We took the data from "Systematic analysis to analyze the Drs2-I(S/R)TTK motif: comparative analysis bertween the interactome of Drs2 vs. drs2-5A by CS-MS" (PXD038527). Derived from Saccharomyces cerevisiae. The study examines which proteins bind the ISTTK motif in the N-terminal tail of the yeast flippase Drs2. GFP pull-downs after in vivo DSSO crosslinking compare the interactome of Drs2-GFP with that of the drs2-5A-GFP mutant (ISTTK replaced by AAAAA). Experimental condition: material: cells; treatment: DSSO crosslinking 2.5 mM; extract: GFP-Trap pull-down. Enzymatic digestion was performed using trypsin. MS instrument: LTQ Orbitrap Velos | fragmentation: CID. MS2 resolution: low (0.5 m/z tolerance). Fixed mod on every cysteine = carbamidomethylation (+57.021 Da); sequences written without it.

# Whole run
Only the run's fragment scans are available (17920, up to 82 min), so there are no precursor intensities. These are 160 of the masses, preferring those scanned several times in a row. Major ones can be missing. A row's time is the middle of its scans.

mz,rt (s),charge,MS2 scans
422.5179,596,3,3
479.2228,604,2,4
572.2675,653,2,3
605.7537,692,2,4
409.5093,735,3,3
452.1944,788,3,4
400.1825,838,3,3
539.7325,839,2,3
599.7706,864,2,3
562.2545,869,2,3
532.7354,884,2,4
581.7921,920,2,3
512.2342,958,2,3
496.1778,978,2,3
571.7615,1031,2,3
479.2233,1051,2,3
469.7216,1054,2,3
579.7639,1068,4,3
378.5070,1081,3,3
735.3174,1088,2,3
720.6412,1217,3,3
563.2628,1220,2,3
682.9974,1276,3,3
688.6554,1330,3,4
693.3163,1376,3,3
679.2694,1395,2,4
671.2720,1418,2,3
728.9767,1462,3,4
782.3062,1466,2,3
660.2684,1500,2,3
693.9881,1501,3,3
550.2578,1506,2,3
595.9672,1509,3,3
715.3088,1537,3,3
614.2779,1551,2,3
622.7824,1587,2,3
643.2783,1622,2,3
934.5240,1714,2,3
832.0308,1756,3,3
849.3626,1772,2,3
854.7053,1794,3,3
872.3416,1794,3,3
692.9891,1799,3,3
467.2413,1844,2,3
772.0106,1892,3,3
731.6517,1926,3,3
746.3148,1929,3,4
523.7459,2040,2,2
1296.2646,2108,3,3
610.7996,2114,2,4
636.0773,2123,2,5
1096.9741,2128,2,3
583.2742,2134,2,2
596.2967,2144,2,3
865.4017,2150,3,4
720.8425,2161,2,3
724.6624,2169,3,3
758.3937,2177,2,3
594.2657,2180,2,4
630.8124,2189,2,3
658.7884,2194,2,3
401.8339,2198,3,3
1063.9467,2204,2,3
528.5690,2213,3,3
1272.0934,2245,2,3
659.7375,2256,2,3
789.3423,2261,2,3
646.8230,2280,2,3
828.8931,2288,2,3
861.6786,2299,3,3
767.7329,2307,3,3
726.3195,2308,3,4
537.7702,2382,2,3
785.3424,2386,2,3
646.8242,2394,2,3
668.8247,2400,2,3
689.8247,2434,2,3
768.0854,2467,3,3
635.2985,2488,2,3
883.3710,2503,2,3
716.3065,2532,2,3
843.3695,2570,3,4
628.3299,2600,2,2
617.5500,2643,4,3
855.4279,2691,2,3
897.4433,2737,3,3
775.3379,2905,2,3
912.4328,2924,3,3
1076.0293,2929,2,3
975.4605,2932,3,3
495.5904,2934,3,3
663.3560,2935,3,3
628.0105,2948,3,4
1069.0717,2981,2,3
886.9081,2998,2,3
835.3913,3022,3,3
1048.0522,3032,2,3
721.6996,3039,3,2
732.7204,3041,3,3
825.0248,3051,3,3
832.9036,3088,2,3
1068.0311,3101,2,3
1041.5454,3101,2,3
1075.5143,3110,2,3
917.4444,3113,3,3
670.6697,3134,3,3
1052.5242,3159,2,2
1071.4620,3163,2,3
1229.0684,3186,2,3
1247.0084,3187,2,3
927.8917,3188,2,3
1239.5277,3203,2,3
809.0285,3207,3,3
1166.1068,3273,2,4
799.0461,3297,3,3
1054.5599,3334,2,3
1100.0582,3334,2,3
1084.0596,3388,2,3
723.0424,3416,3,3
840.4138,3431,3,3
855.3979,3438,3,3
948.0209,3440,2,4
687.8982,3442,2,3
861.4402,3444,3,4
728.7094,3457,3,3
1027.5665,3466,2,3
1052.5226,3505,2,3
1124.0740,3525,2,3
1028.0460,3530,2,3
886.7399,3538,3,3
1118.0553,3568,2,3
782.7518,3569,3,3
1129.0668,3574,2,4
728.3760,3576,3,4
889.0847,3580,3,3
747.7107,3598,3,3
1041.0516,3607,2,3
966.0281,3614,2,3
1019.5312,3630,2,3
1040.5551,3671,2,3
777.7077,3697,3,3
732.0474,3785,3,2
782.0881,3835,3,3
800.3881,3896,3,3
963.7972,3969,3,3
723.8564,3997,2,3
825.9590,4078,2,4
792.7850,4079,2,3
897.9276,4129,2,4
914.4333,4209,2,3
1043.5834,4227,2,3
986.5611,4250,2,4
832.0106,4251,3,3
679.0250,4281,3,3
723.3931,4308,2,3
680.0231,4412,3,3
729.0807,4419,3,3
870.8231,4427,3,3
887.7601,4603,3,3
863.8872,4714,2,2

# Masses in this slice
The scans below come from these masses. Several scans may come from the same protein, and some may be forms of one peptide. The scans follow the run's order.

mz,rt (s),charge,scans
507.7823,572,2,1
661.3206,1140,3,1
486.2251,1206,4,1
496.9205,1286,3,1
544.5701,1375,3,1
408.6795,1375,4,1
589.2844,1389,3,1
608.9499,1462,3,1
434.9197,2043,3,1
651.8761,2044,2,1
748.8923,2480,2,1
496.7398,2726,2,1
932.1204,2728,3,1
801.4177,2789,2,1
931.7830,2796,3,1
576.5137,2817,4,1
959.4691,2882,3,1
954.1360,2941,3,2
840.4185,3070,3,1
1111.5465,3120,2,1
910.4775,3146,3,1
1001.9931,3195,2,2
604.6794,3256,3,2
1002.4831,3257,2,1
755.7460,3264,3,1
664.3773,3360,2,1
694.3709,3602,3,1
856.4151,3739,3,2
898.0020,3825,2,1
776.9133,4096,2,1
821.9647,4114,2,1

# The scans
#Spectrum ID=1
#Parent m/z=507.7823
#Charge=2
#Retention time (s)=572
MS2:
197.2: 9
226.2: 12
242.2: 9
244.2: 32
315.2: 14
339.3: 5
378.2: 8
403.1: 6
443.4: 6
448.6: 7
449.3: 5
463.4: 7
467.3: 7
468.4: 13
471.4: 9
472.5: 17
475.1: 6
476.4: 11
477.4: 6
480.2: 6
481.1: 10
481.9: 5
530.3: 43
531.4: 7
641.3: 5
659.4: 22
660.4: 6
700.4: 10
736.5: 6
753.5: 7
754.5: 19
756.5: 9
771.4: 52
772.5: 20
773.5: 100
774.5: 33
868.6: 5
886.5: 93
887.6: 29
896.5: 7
Annotation:
- y2-H2O, 226.2
- b2, 242.2
- y2, 244.2
- y3, 315.2
- b3-NH3, 339.3
- y4, 443.4
- b4-H2O, 467.3
- y5, 530.3
- y5 13C, 531.4
- y6-H2O, 641.3
- y6, 659.4
- y6 13C, 660.4
- b6, 700.4
- b7-H2O, 753.5
- b7-NH3, 754.5
- y7-NH3, 756.5
- b7, 771.4
- b7 13C, 772.5
- y7, 773.5
- y7 13C, 774.5
- y8, 886.5
- y8 13C, 887.6
Interpretation: KLNESQAPK, almost certain

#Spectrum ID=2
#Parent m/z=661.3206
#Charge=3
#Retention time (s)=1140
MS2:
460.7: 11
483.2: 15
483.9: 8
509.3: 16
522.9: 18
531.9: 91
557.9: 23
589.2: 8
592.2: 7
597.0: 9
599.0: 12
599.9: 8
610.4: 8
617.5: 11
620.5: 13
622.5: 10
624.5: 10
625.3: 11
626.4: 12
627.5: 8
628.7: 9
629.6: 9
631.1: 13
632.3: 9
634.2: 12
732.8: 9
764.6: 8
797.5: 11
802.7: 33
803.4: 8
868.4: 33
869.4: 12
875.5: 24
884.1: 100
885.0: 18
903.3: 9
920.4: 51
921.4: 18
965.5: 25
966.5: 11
Annotation:
- b8++, 460.7
- y9++, 483.2
- b9++ or y4-NH3, 509.3
- y10++, 531.9
- b10++, 557.9
- b15++, 797.5
- y15++, 802.7
- y8, 868.4
- y8 13C, 869.4
- y16++, 884.1
- b8-NH3, 903.3
- b8, 920.4
- b8 13C, 921.4
- y9, 965.5
- y9 13C, 966.5
Interpretation: SQYSRPSNPPPSSAHQNK, almost certain

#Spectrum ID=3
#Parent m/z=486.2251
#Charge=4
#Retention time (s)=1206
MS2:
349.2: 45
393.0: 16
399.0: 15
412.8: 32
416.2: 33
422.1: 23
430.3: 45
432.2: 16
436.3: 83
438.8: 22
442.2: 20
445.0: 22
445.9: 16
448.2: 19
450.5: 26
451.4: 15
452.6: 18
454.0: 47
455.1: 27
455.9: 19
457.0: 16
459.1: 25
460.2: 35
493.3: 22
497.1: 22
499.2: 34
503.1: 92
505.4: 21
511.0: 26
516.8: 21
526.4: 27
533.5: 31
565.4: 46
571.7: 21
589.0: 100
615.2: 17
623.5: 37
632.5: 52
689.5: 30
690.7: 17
Annotation:
- y3, 349.2
- b4, 430.3
- y4, 436.3
- b12+++, 460.2
- b13+++, 503.1
- y5, 565.4
- b10++, 589.0
- b11++, 632.5
- b12++, 689.5
Interpretation: KVSDPYKDDQSNESSSR, almost certain

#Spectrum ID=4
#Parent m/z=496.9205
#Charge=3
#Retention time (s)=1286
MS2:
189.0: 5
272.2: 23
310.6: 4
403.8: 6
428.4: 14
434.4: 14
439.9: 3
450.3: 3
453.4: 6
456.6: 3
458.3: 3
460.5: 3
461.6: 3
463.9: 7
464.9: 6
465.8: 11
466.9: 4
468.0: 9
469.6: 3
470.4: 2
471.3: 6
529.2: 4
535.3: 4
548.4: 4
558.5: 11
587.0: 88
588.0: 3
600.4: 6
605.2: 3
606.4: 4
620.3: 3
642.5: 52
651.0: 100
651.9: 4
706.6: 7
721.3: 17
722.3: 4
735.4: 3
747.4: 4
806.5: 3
Annotation:
- b2, 189.0
- y7++, 403.8
- y12-H2O+++, 428.4
- y12+++, 434.4
- y13+++, 468.0
- b5, 471.3
- y10++, 558.5
- y11++, 587.0
- y5, 620.3
- y12++, 651.0
- y6, 735.4
- y7, 806.5
Interpretation: STQGPIVADKNCAK, almost certain

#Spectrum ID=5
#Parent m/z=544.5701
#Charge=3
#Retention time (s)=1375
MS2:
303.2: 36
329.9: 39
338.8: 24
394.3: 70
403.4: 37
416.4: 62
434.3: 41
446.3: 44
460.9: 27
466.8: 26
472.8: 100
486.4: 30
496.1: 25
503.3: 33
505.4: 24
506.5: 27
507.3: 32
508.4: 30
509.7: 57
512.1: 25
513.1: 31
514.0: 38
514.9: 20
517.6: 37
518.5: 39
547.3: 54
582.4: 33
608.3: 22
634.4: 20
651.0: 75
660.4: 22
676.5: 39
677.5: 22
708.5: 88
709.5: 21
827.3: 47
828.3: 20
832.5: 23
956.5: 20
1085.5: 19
Annotation:
- y2, 303.2
- y5++, 338.8
- y6++, 403.4
- y3, 416.4
- y10+++, 434.3
- y7++, 460.9
- y11+++, 472.8
- y8++, 517.6
- y4, 547.3
- y9++, 582.4
- y10++, 651.0
- y5, 676.5
- y5 13C, 677.5
- y11++, 708.5
- b7, 827.3
- b7 13C, 828.3
- b8, 956.5
- b9, 1085.5
Interpretation: SEDHENDEEMIKR, almost certain

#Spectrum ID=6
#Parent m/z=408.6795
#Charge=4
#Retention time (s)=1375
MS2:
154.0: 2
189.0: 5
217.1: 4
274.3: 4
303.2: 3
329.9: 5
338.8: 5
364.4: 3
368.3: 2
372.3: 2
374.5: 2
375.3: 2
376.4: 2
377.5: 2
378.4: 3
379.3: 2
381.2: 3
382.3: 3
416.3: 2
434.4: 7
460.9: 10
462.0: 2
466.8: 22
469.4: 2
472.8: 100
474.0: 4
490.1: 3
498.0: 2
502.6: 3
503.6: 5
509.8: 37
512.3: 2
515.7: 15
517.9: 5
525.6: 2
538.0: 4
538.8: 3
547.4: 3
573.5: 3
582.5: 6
The same neutral mass as scan 5, in a different charge state and at about the same time. The peaks in common include that scan's y2, y3, y4, y7++ and y11+++.
Annotation:
- b2, 217.1
- y2, 303.2
- y3, 416.3
- y7++, 460.9
- y11-H2O+++, 466.8
- y11+++, 472.8
- y12+++, 515.7
- y4, 547.4
Interpretation: SEDHENDEEMIKR, almost certain

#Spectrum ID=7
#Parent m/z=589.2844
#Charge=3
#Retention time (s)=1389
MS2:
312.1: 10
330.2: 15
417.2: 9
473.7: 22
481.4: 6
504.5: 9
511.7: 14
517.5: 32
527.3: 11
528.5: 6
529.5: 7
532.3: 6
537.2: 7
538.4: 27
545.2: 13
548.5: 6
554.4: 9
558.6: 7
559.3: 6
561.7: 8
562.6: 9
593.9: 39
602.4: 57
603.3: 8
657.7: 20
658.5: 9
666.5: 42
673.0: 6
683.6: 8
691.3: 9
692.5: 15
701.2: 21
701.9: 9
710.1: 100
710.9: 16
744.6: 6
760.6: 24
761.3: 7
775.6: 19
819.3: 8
Annotation:
- b3-H2O, 330.2
- b4-H2O, 417.2
- y12+++, 473.7
- y8++, 481.4
- y4, 504.5
- y9-H2O++, 529.5
- y9++, 538.4
- b5-H2O, 545.2
- y10++, 602.4
- y11++, 666.5
- b6, 691.3
- y12++, 710.1
- y13++, 775.6
Interpretation: ESMSQQNLNETTQKK, almost certain

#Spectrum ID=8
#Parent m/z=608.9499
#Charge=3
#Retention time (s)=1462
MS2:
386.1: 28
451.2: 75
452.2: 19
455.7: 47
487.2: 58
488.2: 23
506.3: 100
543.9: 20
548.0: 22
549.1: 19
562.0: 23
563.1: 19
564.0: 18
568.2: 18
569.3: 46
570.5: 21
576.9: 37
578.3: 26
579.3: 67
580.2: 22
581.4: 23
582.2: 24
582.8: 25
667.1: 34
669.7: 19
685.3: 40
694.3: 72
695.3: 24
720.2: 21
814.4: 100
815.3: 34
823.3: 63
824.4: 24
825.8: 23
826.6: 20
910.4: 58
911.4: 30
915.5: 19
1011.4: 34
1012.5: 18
Annotation:
- b3, 386.1
- y3, 451.2
- y3 13C, 452.2
- y7++, 455.7
- b4, 487.2
- b4 13C, 488.2
- y8++, 506.3
- y4, 579.3
- y4 13C, 580.2
- y11++, 669.7
- b6, 685.3
- y5, 694.3
- y5 13C, 695.3
- y12++, 720.2
- b7, 814.4
- b7 13C, 815.3
- y6, 823.3
- y6 13C, 824.4
- b14++, 825.8
- y7, 910.4
- y7 13C, 911.4
- b8, 915.5
- y8, 1011.4
- y8 13C, 1012.5
Interpretation: NRDTPTETSEDKFER, almost certain

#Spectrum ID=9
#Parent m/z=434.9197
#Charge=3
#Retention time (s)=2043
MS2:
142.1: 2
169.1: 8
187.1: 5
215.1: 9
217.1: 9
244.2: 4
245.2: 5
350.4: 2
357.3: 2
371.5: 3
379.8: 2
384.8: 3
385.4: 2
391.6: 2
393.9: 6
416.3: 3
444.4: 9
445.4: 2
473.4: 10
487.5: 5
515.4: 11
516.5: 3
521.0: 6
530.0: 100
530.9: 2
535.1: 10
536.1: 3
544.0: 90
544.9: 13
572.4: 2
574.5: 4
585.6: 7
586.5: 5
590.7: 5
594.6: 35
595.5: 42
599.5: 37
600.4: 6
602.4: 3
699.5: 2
Annotation:
- a2, 217.1
- b2, 245.2
- a4, 444.4
- y4, 473.4
- y10++, 530.0
- y5, 574.5
- y11++, 595.5
Interpretation: IMLNSGITPTKK, highly likely

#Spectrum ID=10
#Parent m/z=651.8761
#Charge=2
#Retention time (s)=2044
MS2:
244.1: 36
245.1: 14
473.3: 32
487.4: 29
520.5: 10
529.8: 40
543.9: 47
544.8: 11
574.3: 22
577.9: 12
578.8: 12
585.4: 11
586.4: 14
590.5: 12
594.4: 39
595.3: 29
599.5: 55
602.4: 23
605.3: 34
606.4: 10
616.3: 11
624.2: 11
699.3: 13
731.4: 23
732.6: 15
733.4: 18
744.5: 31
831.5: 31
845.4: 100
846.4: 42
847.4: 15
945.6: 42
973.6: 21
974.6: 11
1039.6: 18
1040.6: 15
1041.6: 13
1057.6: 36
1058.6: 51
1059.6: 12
The same neutral mass as scan 9, at another charge and at about the same time. Recurring here: scan 9's b2, y4, y5 and y10++.
Annotation:
- b2, 245.1
- y4, 473.3
- y10++, 529.8
- y5, 574.3
- b11++, 578.8
- y11-H2O++, 586.4
- b6, 616.3
- y7, 744.5
- y8, 831.5
- y9, 945.6
- y10, 1058.6
- y10 13C, 1059.6
Interpretation: IMLNSGITPTKK, almost certain

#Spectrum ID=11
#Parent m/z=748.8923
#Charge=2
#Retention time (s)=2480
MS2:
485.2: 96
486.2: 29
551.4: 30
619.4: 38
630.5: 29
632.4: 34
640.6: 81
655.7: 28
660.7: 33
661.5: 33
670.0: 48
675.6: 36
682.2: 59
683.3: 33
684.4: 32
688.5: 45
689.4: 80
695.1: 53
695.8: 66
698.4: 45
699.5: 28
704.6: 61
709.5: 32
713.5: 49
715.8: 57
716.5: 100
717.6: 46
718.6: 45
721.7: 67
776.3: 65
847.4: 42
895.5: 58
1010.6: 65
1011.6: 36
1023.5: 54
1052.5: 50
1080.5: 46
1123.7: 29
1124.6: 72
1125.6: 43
Annotation:
- y4, 551.4
- y10++, 619.4
- y11++, 670.0
- y5, 682.2
- y5 13C, 683.3
- y12++ or b7-H2O, 698.4
- y7, 895.5
- y8, 1023.5
- y9, 1124.6
- y9 13C, 1125.6
Interpretation: TGTLTQNVMEFKK, almost certain

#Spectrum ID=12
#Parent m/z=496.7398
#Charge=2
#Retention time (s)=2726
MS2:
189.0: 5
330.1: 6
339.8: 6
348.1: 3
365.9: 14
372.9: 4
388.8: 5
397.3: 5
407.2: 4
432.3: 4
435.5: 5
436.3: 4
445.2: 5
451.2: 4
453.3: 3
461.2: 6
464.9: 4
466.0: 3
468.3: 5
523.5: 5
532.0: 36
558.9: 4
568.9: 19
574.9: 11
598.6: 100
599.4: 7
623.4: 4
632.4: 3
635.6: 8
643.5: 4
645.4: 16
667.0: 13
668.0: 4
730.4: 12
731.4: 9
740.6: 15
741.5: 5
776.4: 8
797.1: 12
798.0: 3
Annotation:
- a2, 189.0
- b3-H2O, 330.1
- b3, 348.1
- y6++, 388.8
- b4, 461.2
- y4, 532.0
- y5, 645.4
- y6, 776.4
Interpretation: DTMIDELR, highly likely

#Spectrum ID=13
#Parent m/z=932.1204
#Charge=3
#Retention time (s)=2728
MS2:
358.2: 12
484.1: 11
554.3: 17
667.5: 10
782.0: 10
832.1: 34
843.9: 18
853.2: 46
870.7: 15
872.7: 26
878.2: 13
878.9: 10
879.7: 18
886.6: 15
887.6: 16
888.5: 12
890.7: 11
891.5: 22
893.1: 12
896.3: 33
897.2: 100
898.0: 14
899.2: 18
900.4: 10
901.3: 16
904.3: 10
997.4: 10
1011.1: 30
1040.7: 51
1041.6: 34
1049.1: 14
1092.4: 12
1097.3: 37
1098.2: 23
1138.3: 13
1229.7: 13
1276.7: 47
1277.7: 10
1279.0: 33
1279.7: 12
Annotation:
- a4, 358.2
- y15-H2O++, 843.9
- y15++, 853.2
- y16++ or b18++, 896.3
- y18++, 997.4
- y19++, 1040.7
- y20++, 1097.3
- y21-H2O++, 1138.3
- y24++, 1276.7
Interpretation: QISGDVISSDSNVTSEN[Deamidated]GNINNMIKR isolated at M+1, about even / QISGDVISSDSN[Deamidated]VTSENGNINNMIKR isolated at M+1, less likely / QISGDVISSDSNVTSENGN[Deamidated]INNMIKR isolated at M+1, less likely

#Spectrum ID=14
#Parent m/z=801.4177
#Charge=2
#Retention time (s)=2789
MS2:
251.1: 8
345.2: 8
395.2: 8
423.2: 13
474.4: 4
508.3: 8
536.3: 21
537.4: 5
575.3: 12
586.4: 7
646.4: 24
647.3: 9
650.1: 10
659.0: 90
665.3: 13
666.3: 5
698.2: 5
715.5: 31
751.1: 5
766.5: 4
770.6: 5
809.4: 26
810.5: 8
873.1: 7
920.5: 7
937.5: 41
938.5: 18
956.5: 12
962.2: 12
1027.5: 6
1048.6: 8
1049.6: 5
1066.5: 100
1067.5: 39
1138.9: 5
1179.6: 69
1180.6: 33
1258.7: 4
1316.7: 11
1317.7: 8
Annotation:
- y3, 345.2
- a4, 395.2
- b4, 423.2
- y4, 474.4
- a5, 508.3
- b5, 536.3
- b5 13C, 537.4
- y5, 575.3
- y6, 646.4
- y11-H2O++, 650.1
- y11++, 659.0
- b6, 665.3
- b6 13C, 666.3
- y12++, 715.5
- y13++, 751.1
- y7, 809.4
- y7 13C, 810.5
- y8-NH3, 920.5
- y8, 937.5
- b8, 956.5
- b9, 1027.5
- y9-H2O, 1048.6
- y9, 1066.5
- y9 13C, 1067.5
- y10, 1179.6
- y10 13C, 1180.6
- y11, 1316.7
- y11 13C, 1317.7
Interpretation: TALHLEQYATEGLR, almost certain

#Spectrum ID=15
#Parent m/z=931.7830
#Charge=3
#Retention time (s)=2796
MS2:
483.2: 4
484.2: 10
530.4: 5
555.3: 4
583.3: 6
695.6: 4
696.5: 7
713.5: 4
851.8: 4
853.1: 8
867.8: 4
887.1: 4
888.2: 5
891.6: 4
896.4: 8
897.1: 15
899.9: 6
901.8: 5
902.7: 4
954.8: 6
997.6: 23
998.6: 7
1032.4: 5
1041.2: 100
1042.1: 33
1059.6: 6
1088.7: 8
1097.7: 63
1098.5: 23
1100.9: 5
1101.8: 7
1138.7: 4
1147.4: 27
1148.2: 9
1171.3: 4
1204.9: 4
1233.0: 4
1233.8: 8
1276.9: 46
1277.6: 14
Annotation:
- b5-H2O, 483.2
- b5-NH3, 484.2
- b6-NH3, 583.3
- b7, 713.5
- y15++, 853.1
- y16++ or b18++, 896.4
- y18++, 997.6
- y19++, 1041.2
- y9, 1059.6
- y20++, 1097.7
- y21++, 1147.4
- y22++, 1204.9
- y24++, 1276.9
Interpretation: QISGDVISSDSNVTSEN[Deamidated]GNINNMIKR, highly likely / QISGDVISSDSN[Deamidated]VTSENGNINNMIKR, less likely

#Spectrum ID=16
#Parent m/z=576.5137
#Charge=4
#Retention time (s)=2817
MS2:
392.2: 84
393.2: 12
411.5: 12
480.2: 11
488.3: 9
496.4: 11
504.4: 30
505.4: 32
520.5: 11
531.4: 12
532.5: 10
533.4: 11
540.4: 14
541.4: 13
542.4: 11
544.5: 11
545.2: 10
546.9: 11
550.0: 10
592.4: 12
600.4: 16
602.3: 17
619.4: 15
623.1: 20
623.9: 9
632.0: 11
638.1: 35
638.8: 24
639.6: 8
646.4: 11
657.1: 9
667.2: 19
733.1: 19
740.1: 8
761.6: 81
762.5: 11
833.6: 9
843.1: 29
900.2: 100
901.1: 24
Annotation:
- y3, 392.2
- y3 13C, 393.2
- b4-NH3 or y4-NH3, 488.3
- y4 or b4, 505.4
- y5, 619.4
- b16+++, 638.1
- b12++, 733.1
- b13++, 761.6
- b7, 833.6
- b14++, 843.1
- y15++ or b15++, 900.2
Interpretation: DFNKVNDHLYSMGYNIGCR, almost certain

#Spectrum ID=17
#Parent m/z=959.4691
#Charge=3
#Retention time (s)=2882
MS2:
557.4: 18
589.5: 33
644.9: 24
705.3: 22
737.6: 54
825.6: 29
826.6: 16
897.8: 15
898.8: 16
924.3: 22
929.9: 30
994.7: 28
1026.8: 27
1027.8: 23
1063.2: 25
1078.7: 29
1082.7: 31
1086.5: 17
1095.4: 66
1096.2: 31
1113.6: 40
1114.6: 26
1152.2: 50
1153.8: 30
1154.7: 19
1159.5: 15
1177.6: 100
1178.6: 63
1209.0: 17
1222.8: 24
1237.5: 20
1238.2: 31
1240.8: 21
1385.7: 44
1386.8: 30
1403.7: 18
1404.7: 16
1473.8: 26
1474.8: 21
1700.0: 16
Annotation:
- b5-H2O, 557.4
- y10++, 589.5
- y13++, 737.6
- b7, 825.6
- b7 13C, 826.6
- b9-NH3, 994.7
- y19++, 1026.8
- b10, 1082.7
- y20++, 1095.4
- b11, 1153.8
- b11 13C, 1154.7
- y10, 1177.6
- y10 13C, 1178.6
- b12-H2O, 1222.8
- b12, 1240.8
- b13, 1403.7
- b13 13C, 1404.7
- y13, 1473.8
- y13 13C, 1474.8
- b16, 1700.0
Interpretation: SSWTLLHSVAASYPAQPTDQQKGEM[Oxidation]K, highly likely

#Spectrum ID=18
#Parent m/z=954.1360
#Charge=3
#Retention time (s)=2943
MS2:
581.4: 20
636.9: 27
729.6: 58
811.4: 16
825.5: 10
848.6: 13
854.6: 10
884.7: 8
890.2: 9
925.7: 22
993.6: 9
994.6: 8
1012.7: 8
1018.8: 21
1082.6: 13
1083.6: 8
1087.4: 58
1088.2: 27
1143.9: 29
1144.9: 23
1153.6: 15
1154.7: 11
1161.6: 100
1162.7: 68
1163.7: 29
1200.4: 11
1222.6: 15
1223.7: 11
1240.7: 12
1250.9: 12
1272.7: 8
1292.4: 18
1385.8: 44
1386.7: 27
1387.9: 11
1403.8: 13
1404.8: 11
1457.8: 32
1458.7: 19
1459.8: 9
Compared with scan 17, this peptide measures about 16.00 Da lighter. Shared peaks include that scan's b7, b10, b11, b12 and b13. Shifted by that mass, divided by the ion's charge: scan 17's y10 to 1161.6, y10++ to 581.4, y13 to 1457.8, y13++ to 729.6, y19++ to 1018.8.
Annotation:
- y10++, 581.4
- y13++, 729.6
- y14++, 811.4
- b7, 825.5
- y7, 848.6
- y15++, 854.6
- a8, 884.7
- y16++ or b17-H2O++, 890.2
- y17++, 925.7
- b9-H2O, 993.6
- y19++, 1018.8
- b10, 1082.6
- b10 13C, 1083.6
- y20++, 1087.4
- y21++, 1143.9
- b11, 1153.6
- b11 13C, 1154.7
- y10, 1161.6
- y10 13C, 1162.7
- y22++, 1200.4
- b12-H2O, 1222.6
- b12-H2O 13C, 1223.7
- b12, 1240.7
- y23++, 1250.9
- y11-NH3, 1272.7
- b24++, 1292.4
- b13-H2O, 1385.8
- b13-H2O 13C, 1386.7
- b13, 1403.8
- b13 13C, 1404.8
- y13, 1457.8
- y13 13C, 1458.7
Interpretation: SSWTLLHSVAASYPAQPTDQQKGEMK, almost certain

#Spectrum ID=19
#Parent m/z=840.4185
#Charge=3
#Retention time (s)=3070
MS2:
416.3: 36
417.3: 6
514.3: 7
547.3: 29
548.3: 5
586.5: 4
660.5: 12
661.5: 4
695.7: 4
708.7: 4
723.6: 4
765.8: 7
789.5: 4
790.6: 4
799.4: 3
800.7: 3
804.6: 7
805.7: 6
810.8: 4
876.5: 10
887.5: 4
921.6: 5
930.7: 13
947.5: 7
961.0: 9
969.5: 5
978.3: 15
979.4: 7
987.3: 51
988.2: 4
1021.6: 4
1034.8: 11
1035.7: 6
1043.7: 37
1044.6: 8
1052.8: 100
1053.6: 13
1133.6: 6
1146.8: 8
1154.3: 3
Annotation:
- y4, 416.3
- y4 13C, 417.3
- y5, 547.3
- y5 13C, 548.3
- y6, 660.5
- y6 13C, 661.5
- y7, 789.5
- y8, 876.5
- b20++, 930.7
- y9, 947.5
- b21-H2O++, 978.3
- b21++, 987.3
- b22-H2O++, 1043.7
- b22++, 1052.8
- y11, 1133.6
- y24++, 1146.8
Interpretation: NLSSN[Deamidated]GKLAGTGALTGEASELMPGSR, more likely than not / N[Deamidated]LSSNGKLAGTGALTGEASELMPGSR, less likely

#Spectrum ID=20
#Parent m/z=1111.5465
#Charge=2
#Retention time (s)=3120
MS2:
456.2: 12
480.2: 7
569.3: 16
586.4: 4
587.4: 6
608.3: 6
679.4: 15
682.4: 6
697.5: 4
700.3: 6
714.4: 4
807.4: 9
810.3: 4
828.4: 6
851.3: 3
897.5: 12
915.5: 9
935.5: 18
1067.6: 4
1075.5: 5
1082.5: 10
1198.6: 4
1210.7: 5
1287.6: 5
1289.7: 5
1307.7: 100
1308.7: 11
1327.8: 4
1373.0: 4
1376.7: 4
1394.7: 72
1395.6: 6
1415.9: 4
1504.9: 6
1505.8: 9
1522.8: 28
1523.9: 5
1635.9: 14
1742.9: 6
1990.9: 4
Annotation:
- b4-H2O, 456.2
- y4, 480.2
- b5-H2O, 569.3
- b5, 587.4
- y5, 608.3
- y6, 679.4
- b6-H2O, 682.4
- b6, 700.3
- y7, 807.4
- b7-H2O, 810.3
- b7, 828.4
- b8-H2O, 897.5
- b8, 915.5
- y8, 935.5
- y9, 1082.5
- y10, 1210.7
- b11, 1287.6
- y11-H2O, 1289.7
- y11, 1307.7
- y11 13C, 1308.7
- y12-H2O, 1376.7
- y12, 1394.7
- y12 13C, 1395.6
- y13-H2O, 1504.9
- y13-NH3, 1505.8
- y13, 1522.8
- y13 13C, 1523.9
- y14, 1635.9
- b15, 1742.9
- b17, 1990.9
Interpretation: ETQDLLQSPQFQQAQTFGR, almost certain

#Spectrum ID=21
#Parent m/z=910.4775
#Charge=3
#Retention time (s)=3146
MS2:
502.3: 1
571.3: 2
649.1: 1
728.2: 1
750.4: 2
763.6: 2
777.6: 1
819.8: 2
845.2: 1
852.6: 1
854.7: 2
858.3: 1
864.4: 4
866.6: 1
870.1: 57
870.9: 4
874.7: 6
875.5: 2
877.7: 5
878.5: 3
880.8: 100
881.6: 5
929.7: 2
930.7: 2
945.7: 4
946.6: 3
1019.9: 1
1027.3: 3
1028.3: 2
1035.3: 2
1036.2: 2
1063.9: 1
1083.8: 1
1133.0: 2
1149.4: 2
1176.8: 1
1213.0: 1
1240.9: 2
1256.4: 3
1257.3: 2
Annotation: no assignments
Interpretation: no confident match

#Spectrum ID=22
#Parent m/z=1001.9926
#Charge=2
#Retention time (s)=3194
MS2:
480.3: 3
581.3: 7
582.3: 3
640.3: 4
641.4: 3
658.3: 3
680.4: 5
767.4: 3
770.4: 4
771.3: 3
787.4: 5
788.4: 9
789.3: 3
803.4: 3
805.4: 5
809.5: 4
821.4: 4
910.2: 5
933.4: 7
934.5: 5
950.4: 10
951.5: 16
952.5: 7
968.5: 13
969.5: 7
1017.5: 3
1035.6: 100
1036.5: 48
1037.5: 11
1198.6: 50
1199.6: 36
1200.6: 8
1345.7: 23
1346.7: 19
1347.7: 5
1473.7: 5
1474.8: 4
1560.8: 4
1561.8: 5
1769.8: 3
Annotation:
- y4, 480.3
- y5, 581.3
- y5 13C, 582.3
- b7-H2O, 640.3
- b7, 658.3
- y6, 680.4
- b8-H2O, 787.4
- b8-NH3, 788.4
- b8-NH3 13C, 789.3
- b8, 805.4
- y7, 809.5
- y16++, 910.2
- b9-H2O, 950.4
- b9-NH3, 951.5
- b9-NH3 13C, 952.5
- b9, 968.5
- b9 13C, 969.5
- y9-H2O, 1017.5
- y9, 1035.6
- y9 13C, 1036.5
- y10, 1198.6
- y10 13C, 1199.6
- y11, 1345.7
- y11 13C, 1346.7
- y12, 1473.7
- y12 13C, 1474.8
- y13, 1560.8
- y13 13C, 1561.8
- b16, 1769.8
Interpretation: ALSGNSQFYPEEVTFVSK, almost certain

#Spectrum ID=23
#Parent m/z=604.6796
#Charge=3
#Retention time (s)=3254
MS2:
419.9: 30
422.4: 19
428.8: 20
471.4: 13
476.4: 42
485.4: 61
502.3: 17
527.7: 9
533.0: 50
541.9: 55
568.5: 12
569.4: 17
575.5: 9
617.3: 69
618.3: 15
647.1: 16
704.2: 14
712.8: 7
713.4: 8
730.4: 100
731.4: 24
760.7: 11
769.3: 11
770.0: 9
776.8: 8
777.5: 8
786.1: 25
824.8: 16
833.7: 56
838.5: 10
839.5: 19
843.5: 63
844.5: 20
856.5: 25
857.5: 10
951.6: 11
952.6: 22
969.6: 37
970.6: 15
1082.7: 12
Annotation:
- b7-H2O++, 419.9
- y7++, 422.4
- b7++, 428.8
- b8-H2O++, 476.4
- b8++ or b4, 485.4
- y4, 502.3
- b9-H2O++, 533.0
- b9++, 541.9
- y5, 617.3
- y5 13C, 618.3
- b11-H2O++, 647.1
- b12++, 712.8
- y6, 730.4
- y6 13C, 731.4
- b13++, 769.3
- y13-H2O++, 776.8
- y13++, 786.1
- b14++, 833.7
- b7-NH3, 839.5
- y7, 843.5
- y7 13C, 844.5
- b7, 856.5
- b7 13C, 857.5
- b8, 969.6
- b8 13C, 970.6
- b9, 1082.7
Interpretation: QLSREELIILDNLQK, almost certain

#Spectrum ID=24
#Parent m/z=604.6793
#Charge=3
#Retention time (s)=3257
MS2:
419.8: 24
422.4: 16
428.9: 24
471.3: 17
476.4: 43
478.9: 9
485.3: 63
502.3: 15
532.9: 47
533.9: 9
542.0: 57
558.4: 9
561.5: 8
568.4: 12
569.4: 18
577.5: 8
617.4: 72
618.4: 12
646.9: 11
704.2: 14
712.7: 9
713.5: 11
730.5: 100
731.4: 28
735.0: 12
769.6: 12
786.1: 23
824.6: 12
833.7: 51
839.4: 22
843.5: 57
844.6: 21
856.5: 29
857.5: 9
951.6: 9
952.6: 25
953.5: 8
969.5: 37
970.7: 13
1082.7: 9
The same precursor as scan 23 and at about the same time. Shared peaks include that scan's b13++, b14++, y4, y5, y6, y7, y7++ and y13++.
Annotation:
- b7-H2O++, 419.8
- y7++, 422.4
- b7++, 428.9
- b8-H2O++, 476.4
- y8++, 478.9
- b4 or b8++, 485.3
- y4, 502.3
- b9-H2O++, 532.9
- b9++, 542.0
- y5, 617.4
- y5 13C, 618.4
- b11-H2O++, 646.9
- y6, 730.5
- y6 13C, 731.4
- b13++, 769.6
- y13++, 786.1
- b14-H2O++, 824.6
- b14++, 833.7
- y7, 843.5
- y7 13C, 844.6
- b7, 856.5
- b7 13C, 857.5
- b8, 969.5
- b8 13C, 970.7
- b9, 1082.7
Interpretation: QLSREELIILDNLQK, almost certain

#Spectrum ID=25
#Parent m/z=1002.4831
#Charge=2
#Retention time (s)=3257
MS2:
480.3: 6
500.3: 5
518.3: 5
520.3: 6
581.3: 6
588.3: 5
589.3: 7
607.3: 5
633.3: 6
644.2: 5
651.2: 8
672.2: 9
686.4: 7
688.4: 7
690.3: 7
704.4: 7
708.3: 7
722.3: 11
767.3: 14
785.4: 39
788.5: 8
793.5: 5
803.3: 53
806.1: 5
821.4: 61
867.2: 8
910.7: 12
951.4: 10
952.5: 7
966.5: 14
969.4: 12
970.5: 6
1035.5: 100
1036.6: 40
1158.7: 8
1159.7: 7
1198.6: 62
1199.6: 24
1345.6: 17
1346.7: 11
Compared with scan 22, this peptide measures about 0.98 Da heavier. The peaks in common include that scan's y4, y5, y9, y10 and y11.
Annotation:
- y4, 480.3
- y9++, 518.3
- y5, 581.3
- b8-H2O, 788.5
- y15++, 867.2
- y16++, 910.7
- b9-H2O, 951.4
- b9, 969.4
- b9 13C, 970.5
- y9, 1035.5
- y9 13C, 1036.6
- y10, 1198.6
- y10 13C, 1199.6
- y11, 1345.6
- y11 13C, 1346.7
Interpretation: ALSGN[Deamidated]SQFYPEEVTFVSK, more likely than not / ALSGNSQ[Deamidated]FYPEEVTFVSK, less likely

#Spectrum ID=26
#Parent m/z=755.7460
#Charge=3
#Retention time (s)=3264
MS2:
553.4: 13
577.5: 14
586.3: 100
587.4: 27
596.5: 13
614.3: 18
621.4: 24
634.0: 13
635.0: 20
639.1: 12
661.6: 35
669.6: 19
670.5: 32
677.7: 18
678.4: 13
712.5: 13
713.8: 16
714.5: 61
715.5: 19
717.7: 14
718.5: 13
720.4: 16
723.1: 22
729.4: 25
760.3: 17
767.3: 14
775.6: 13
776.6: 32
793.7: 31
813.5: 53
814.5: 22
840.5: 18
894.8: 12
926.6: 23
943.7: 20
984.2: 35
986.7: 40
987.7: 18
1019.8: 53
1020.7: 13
Annotation:
- y10++, 577.5
- y5, 614.3
- b12++, 661.6
- y6, 729.4
- y16++, 926.6
- y8, 943.7
- y17++, 984.2
- y18++, 1019.8
Interpretation: NLADGEIRNEPITIN[Deamidated]NVLLR, more likely than not / NLADGEIRNEPITINN[Deamidated]VLLR, less likely

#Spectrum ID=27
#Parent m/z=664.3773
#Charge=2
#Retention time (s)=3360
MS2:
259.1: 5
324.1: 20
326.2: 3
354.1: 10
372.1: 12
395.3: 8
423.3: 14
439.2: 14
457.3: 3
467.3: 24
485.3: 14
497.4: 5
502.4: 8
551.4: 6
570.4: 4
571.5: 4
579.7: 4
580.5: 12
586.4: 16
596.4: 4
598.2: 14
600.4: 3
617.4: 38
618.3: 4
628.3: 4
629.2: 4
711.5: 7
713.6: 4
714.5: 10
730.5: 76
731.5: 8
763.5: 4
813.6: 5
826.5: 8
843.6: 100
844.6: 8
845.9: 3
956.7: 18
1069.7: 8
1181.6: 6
Against scan 24, the neutral mass is about 484.28 Da lighter. The peaks in common include that scan's y4, y5, y6 and y7. Shifted by that mass: that scan's b7 to 372.1 (b3 here), b8 to 485.3 (b4 here), b9 to 598.2 (b5 here).
Annotation:
- b2, 259.1
- b3-H2O, 354.1
- b3, 372.1
- a4, 457.3
- b4-H2O, 467.3
- b4, 485.3
- y4, 502.4
- a5, 570.4
- b5-H2O, 580.5
- b5, 598.2
- y5, 617.4
- y5 13C, 618.3
- b6, 711.5
- y6, 730.5
- y6 13C, 731.5
- b7, 826.5
- y7, 843.6
- y7 13C, 844.6
- y8, 956.7
- y9, 1069.7
Interpretation: EELIILDNLQK, almost certain

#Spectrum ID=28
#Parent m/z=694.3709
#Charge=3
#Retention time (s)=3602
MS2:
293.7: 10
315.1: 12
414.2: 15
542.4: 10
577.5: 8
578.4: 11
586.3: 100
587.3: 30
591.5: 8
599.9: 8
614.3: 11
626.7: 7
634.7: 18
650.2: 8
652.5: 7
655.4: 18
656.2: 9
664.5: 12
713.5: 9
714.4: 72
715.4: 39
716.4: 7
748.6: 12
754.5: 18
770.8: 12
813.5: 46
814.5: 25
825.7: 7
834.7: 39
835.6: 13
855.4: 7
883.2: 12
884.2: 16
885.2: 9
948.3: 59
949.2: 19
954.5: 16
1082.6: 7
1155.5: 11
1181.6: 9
Annotation:
- b18+++, 626.7
- b6, 655.4
- b6 13C, 656.2
- y14++, 713.5
- y15++, 770.8
- b9, 954.5
Interpretation: KPGKEDGNKPGKEDGNKPGK isolated at M+1, more likely than not

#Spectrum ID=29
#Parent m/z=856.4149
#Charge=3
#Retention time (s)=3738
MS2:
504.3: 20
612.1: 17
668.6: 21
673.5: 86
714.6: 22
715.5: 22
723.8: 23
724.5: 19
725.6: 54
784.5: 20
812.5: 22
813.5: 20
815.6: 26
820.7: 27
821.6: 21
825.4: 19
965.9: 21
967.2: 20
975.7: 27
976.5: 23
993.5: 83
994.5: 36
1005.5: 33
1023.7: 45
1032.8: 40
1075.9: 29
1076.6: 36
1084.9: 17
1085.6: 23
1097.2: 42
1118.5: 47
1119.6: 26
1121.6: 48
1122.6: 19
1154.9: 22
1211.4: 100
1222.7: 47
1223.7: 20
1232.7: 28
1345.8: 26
Annotation:
- y4, 504.3
- y10++, 612.1
- y11++, 668.6
- b12++, 673.5
- b13++, 723.8
- y12++, 725.6
- y7-H2O, 815.6
- b8-NH3, 825.4
- b17-H2O++, 967.2
- y8, 993.5
- y8 13C, 994.5
- b9, 1005.5
- b18-H2O++, 1023.7
- b18++, 1032.8
- y18++, 1084.9
- b19++, 1097.2
- b10, 1118.5
- b10 13C, 1119.6
- y9, 1121.6
- y9 13C, 1122.6
- b20++, 1154.9
- b21++, 1211.4
- y10, 1222.7
- y10 13C, 1223.7
- b11, 1232.7
- b12, 1345.8
Interpretation: N[Deamidated]GLLSNNQYINLTQCDTLEDLK, more likely than not / NGLLSN[Deamidated]NQYINLTQCDTLEDLK, less likely / NGLLSNN[Deamidated]QYINLTQCDTLEDLK, less likely

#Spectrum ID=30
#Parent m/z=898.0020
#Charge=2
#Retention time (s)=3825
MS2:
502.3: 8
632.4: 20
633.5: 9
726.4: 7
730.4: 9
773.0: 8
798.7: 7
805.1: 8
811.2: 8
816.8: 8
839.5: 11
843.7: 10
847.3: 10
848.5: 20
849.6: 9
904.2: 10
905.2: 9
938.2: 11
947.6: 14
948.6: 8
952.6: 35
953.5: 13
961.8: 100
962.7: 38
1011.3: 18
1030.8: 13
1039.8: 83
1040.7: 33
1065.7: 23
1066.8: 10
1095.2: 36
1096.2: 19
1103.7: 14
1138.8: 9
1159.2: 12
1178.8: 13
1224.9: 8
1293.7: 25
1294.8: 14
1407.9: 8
Relative to scan 24, this peptide measures about 17.03 Da lighter. The peaks in common include that scan's y4, y6 and y7. Moved by the same mass: that scan's b7 to 839.5, b8 to 952.6, b9 to 1065.7.
Annotation:
- y4, 502.3
- b6, 726.4
- y6, 730.4
- b7, 839.5
- y7, 843.7
- b8, 952.6
- b8 13C, 953.5
- b9, 1065.7
- b9 13C, 1066.8
- b10, 1178.8
- b11, 1293.7
- b11 13C, 1294.8
- b12, 1407.9
Interpretation: [Gln->pyro-Glu]-QLSREELIILDNLQK, almost certain

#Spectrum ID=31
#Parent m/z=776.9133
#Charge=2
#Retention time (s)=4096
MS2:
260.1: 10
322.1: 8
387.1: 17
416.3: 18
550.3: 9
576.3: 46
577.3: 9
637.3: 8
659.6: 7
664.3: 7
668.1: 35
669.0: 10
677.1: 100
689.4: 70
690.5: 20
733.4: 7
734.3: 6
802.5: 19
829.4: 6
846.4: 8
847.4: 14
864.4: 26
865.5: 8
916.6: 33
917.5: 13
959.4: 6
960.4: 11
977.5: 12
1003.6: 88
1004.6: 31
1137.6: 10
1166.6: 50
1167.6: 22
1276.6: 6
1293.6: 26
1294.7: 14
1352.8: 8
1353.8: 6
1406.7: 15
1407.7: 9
Annotation:
- y2, 260.1
- b3, 387.1
- y4, 416.3
- b4, 550.3
- y5, 576.3
- y5 13C, 577.3
- b5, 637.3
- y11++, 677.1
- y6, 689.4
- y6 13C, 690.5
- y7, 802.5
- b7-H2O, 846.4
- b7-NH3, 847.4
- b7, 864.4
- b7 13C, 865.5
- y8, 916.6
- y8 13C, 917.5
- b8-H2O, 959.4
- b8-NH3, 960.4
- b8, 977.5
- y9, 1003.6
- y9 13C, 1004.6
- b9, 1137.6
- y10, 1166.6
- y10 13C, 1167.6
- b11-NH3, 1276.6
- b11, 1293.6
- b11 13C, 1294.7
- y11, 1352.8
- y11 13C, 1353.8
- b12, 1406.7
- b12 13C, 1407.7
Interpretation: SLWYSNILCGVLK, almost certain

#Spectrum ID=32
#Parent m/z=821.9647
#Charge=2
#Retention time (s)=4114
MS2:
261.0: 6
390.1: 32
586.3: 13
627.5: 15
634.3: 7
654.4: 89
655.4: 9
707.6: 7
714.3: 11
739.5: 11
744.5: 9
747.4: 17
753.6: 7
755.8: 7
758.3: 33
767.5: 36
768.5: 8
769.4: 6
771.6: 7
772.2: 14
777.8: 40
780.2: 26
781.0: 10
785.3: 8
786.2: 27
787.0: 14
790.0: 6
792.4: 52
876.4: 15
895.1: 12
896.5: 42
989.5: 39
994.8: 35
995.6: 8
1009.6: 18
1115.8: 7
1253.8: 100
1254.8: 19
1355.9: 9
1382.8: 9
Annotation:
- b2, 261.0
- b3, 390.1
- y11++, 627.5
- b5, 634.3
- y6, 654.4
- y6 13C, 655.4
- y13-H2O++, 739.5
- b6, 747.4
- y7, 767.5
- y7 13C, 768.5
- b7, 876.4
- y8, 896.5
- b8, 989.5
- y9, 1009.6
- y11, 1253.8
- y11 13C, 1254.8
- b12, 1355.9
- y12, 1382.8
Interpretation: M[Oxidation]IEPFLEIPVGIIR, almost certain

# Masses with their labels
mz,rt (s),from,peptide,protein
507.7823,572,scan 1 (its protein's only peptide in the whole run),KLNESQAPK,"spa of Staphylococcus aureus, a contaminant (rests on one peptide)"
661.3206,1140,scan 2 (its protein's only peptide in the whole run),SQYSRPSNPPPSSAHQNK,CPP1 (rests on one peptide)
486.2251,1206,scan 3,KVSDPYKDDQSNESSSR,VPS13
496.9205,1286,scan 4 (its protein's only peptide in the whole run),STQGPIVADKNCAK,PUP1 (rests on one peptide)
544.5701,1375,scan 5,SEDHENDEEMIKR,VPS13
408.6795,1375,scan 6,SEDHENDEEMIKR,VPS13
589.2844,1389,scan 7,ESMSQQNLNETTQKK,YPT1
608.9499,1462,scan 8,NRDTPTETSEDKFER,TRE2
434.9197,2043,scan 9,IMLNSGITPTKK,DNF1
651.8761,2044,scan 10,IMLNSGITPTKK,DNF1
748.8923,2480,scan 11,TGTLTQNVMEFKK,DNF1 (or a close relative)
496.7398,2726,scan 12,DTMIDELR,DNF1
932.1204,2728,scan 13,QISGDVISSDSNVTSEN[Deamidated]GNINNMIKR isolated at M+1 (uncertain),"TRS33, if the peptide is right"
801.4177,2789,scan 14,TALHLEQYATEGLR,DNF1
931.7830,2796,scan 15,QISGDVISSDSNVTSEN[Deamidated]GNINNMIKR (site uncertain),TRS33
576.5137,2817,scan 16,DFNKVNDHLYSMGYNIGCR,BET3
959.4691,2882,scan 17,SSWTLLHSVAASYPAQPTDQQKGEM[Oxidation]K,ERV1
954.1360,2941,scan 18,SSWTLLHSVAASYPAQPTDQQKGEMK,ERV1
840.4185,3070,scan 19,NLSSN[Deamidated]GKLAGTGALTGEASELMPGSR (uncertain),"ERV1, if the peptide is right"
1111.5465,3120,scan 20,ETQDLLQSPQFQQAQTFGR,DNF1
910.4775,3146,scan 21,unknown,-
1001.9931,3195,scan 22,ALSGNSQFYPEEVTFVSK,DNF1
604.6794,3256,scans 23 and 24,QLSREELIILDNLQK,TLG2
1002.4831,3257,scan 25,ALSGN[Deamidated]SQFYPEEVTFVSK (site uncertain),DNF1
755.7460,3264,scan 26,NLADGEIRNEPITIN[Deamidated]NVLLR (uncertain),"DNF1, if the peptide is right"
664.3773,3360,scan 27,EELIILDNLQK,TLG2
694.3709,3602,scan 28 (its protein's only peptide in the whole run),KPGKEDGNKPGKEDGNKPGK isolated at M+1 (uncertain),"spa of Staphylococcus aureus, a contaminant, if the peptide is right (rests on one peptide)"
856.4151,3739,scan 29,N[Deamidated]GLLSNNQYINLTQCDTLEDLK (site uncertain),VMA6
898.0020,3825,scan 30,[Gln->pyro-Glu]-QLSREELIILDNLQK,TLG2
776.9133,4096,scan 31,SLWYSNILCGVLK,BET3
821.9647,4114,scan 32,M[Oxidation]IEPFLEIPVGIIR,TRS33

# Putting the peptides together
- Scans 3, 5 and 6: 2 peptides of Intermembrane lipid transfer protein VPS13 (VPS13, Q07878). These scans cover residues 93-105 and 2443-2459 of its 3144 residues.
- Scans 9, 10, 11, 12, 14, 20, 22 and 25: 6 peptides of Phospholipid-transporting ATPase DNF1 (DNF1, P32660). These scans cover residues 531-542, 669-681, 724-749, 896-909 and 1499-1517 of its 1571 residues. 1 of the peptides could also come from a close relative. Scan 26 may belong here too.
- Scans 15 and 32: 2 peptides of Trafficking protein particle complex subunit 33 (TRS33, Q99394). These scans cover residues 62-87 and 210-223 of its 268 residues. Scan 13 may belong here too.
- Scans 16 and 31: 2 peptides of Trafficking protein particle complex subunit BET3 (BET3, P36149). These scans cover residues 48-66 and 137-149 of its 193 residues.
- Scans 23, 24, 27 and 30: 2 peptides of t-SNARE affecting a late Golgi compartment protein 2 (TLG2, Q08144). These scans cover residues 149-163 of its 397 residues.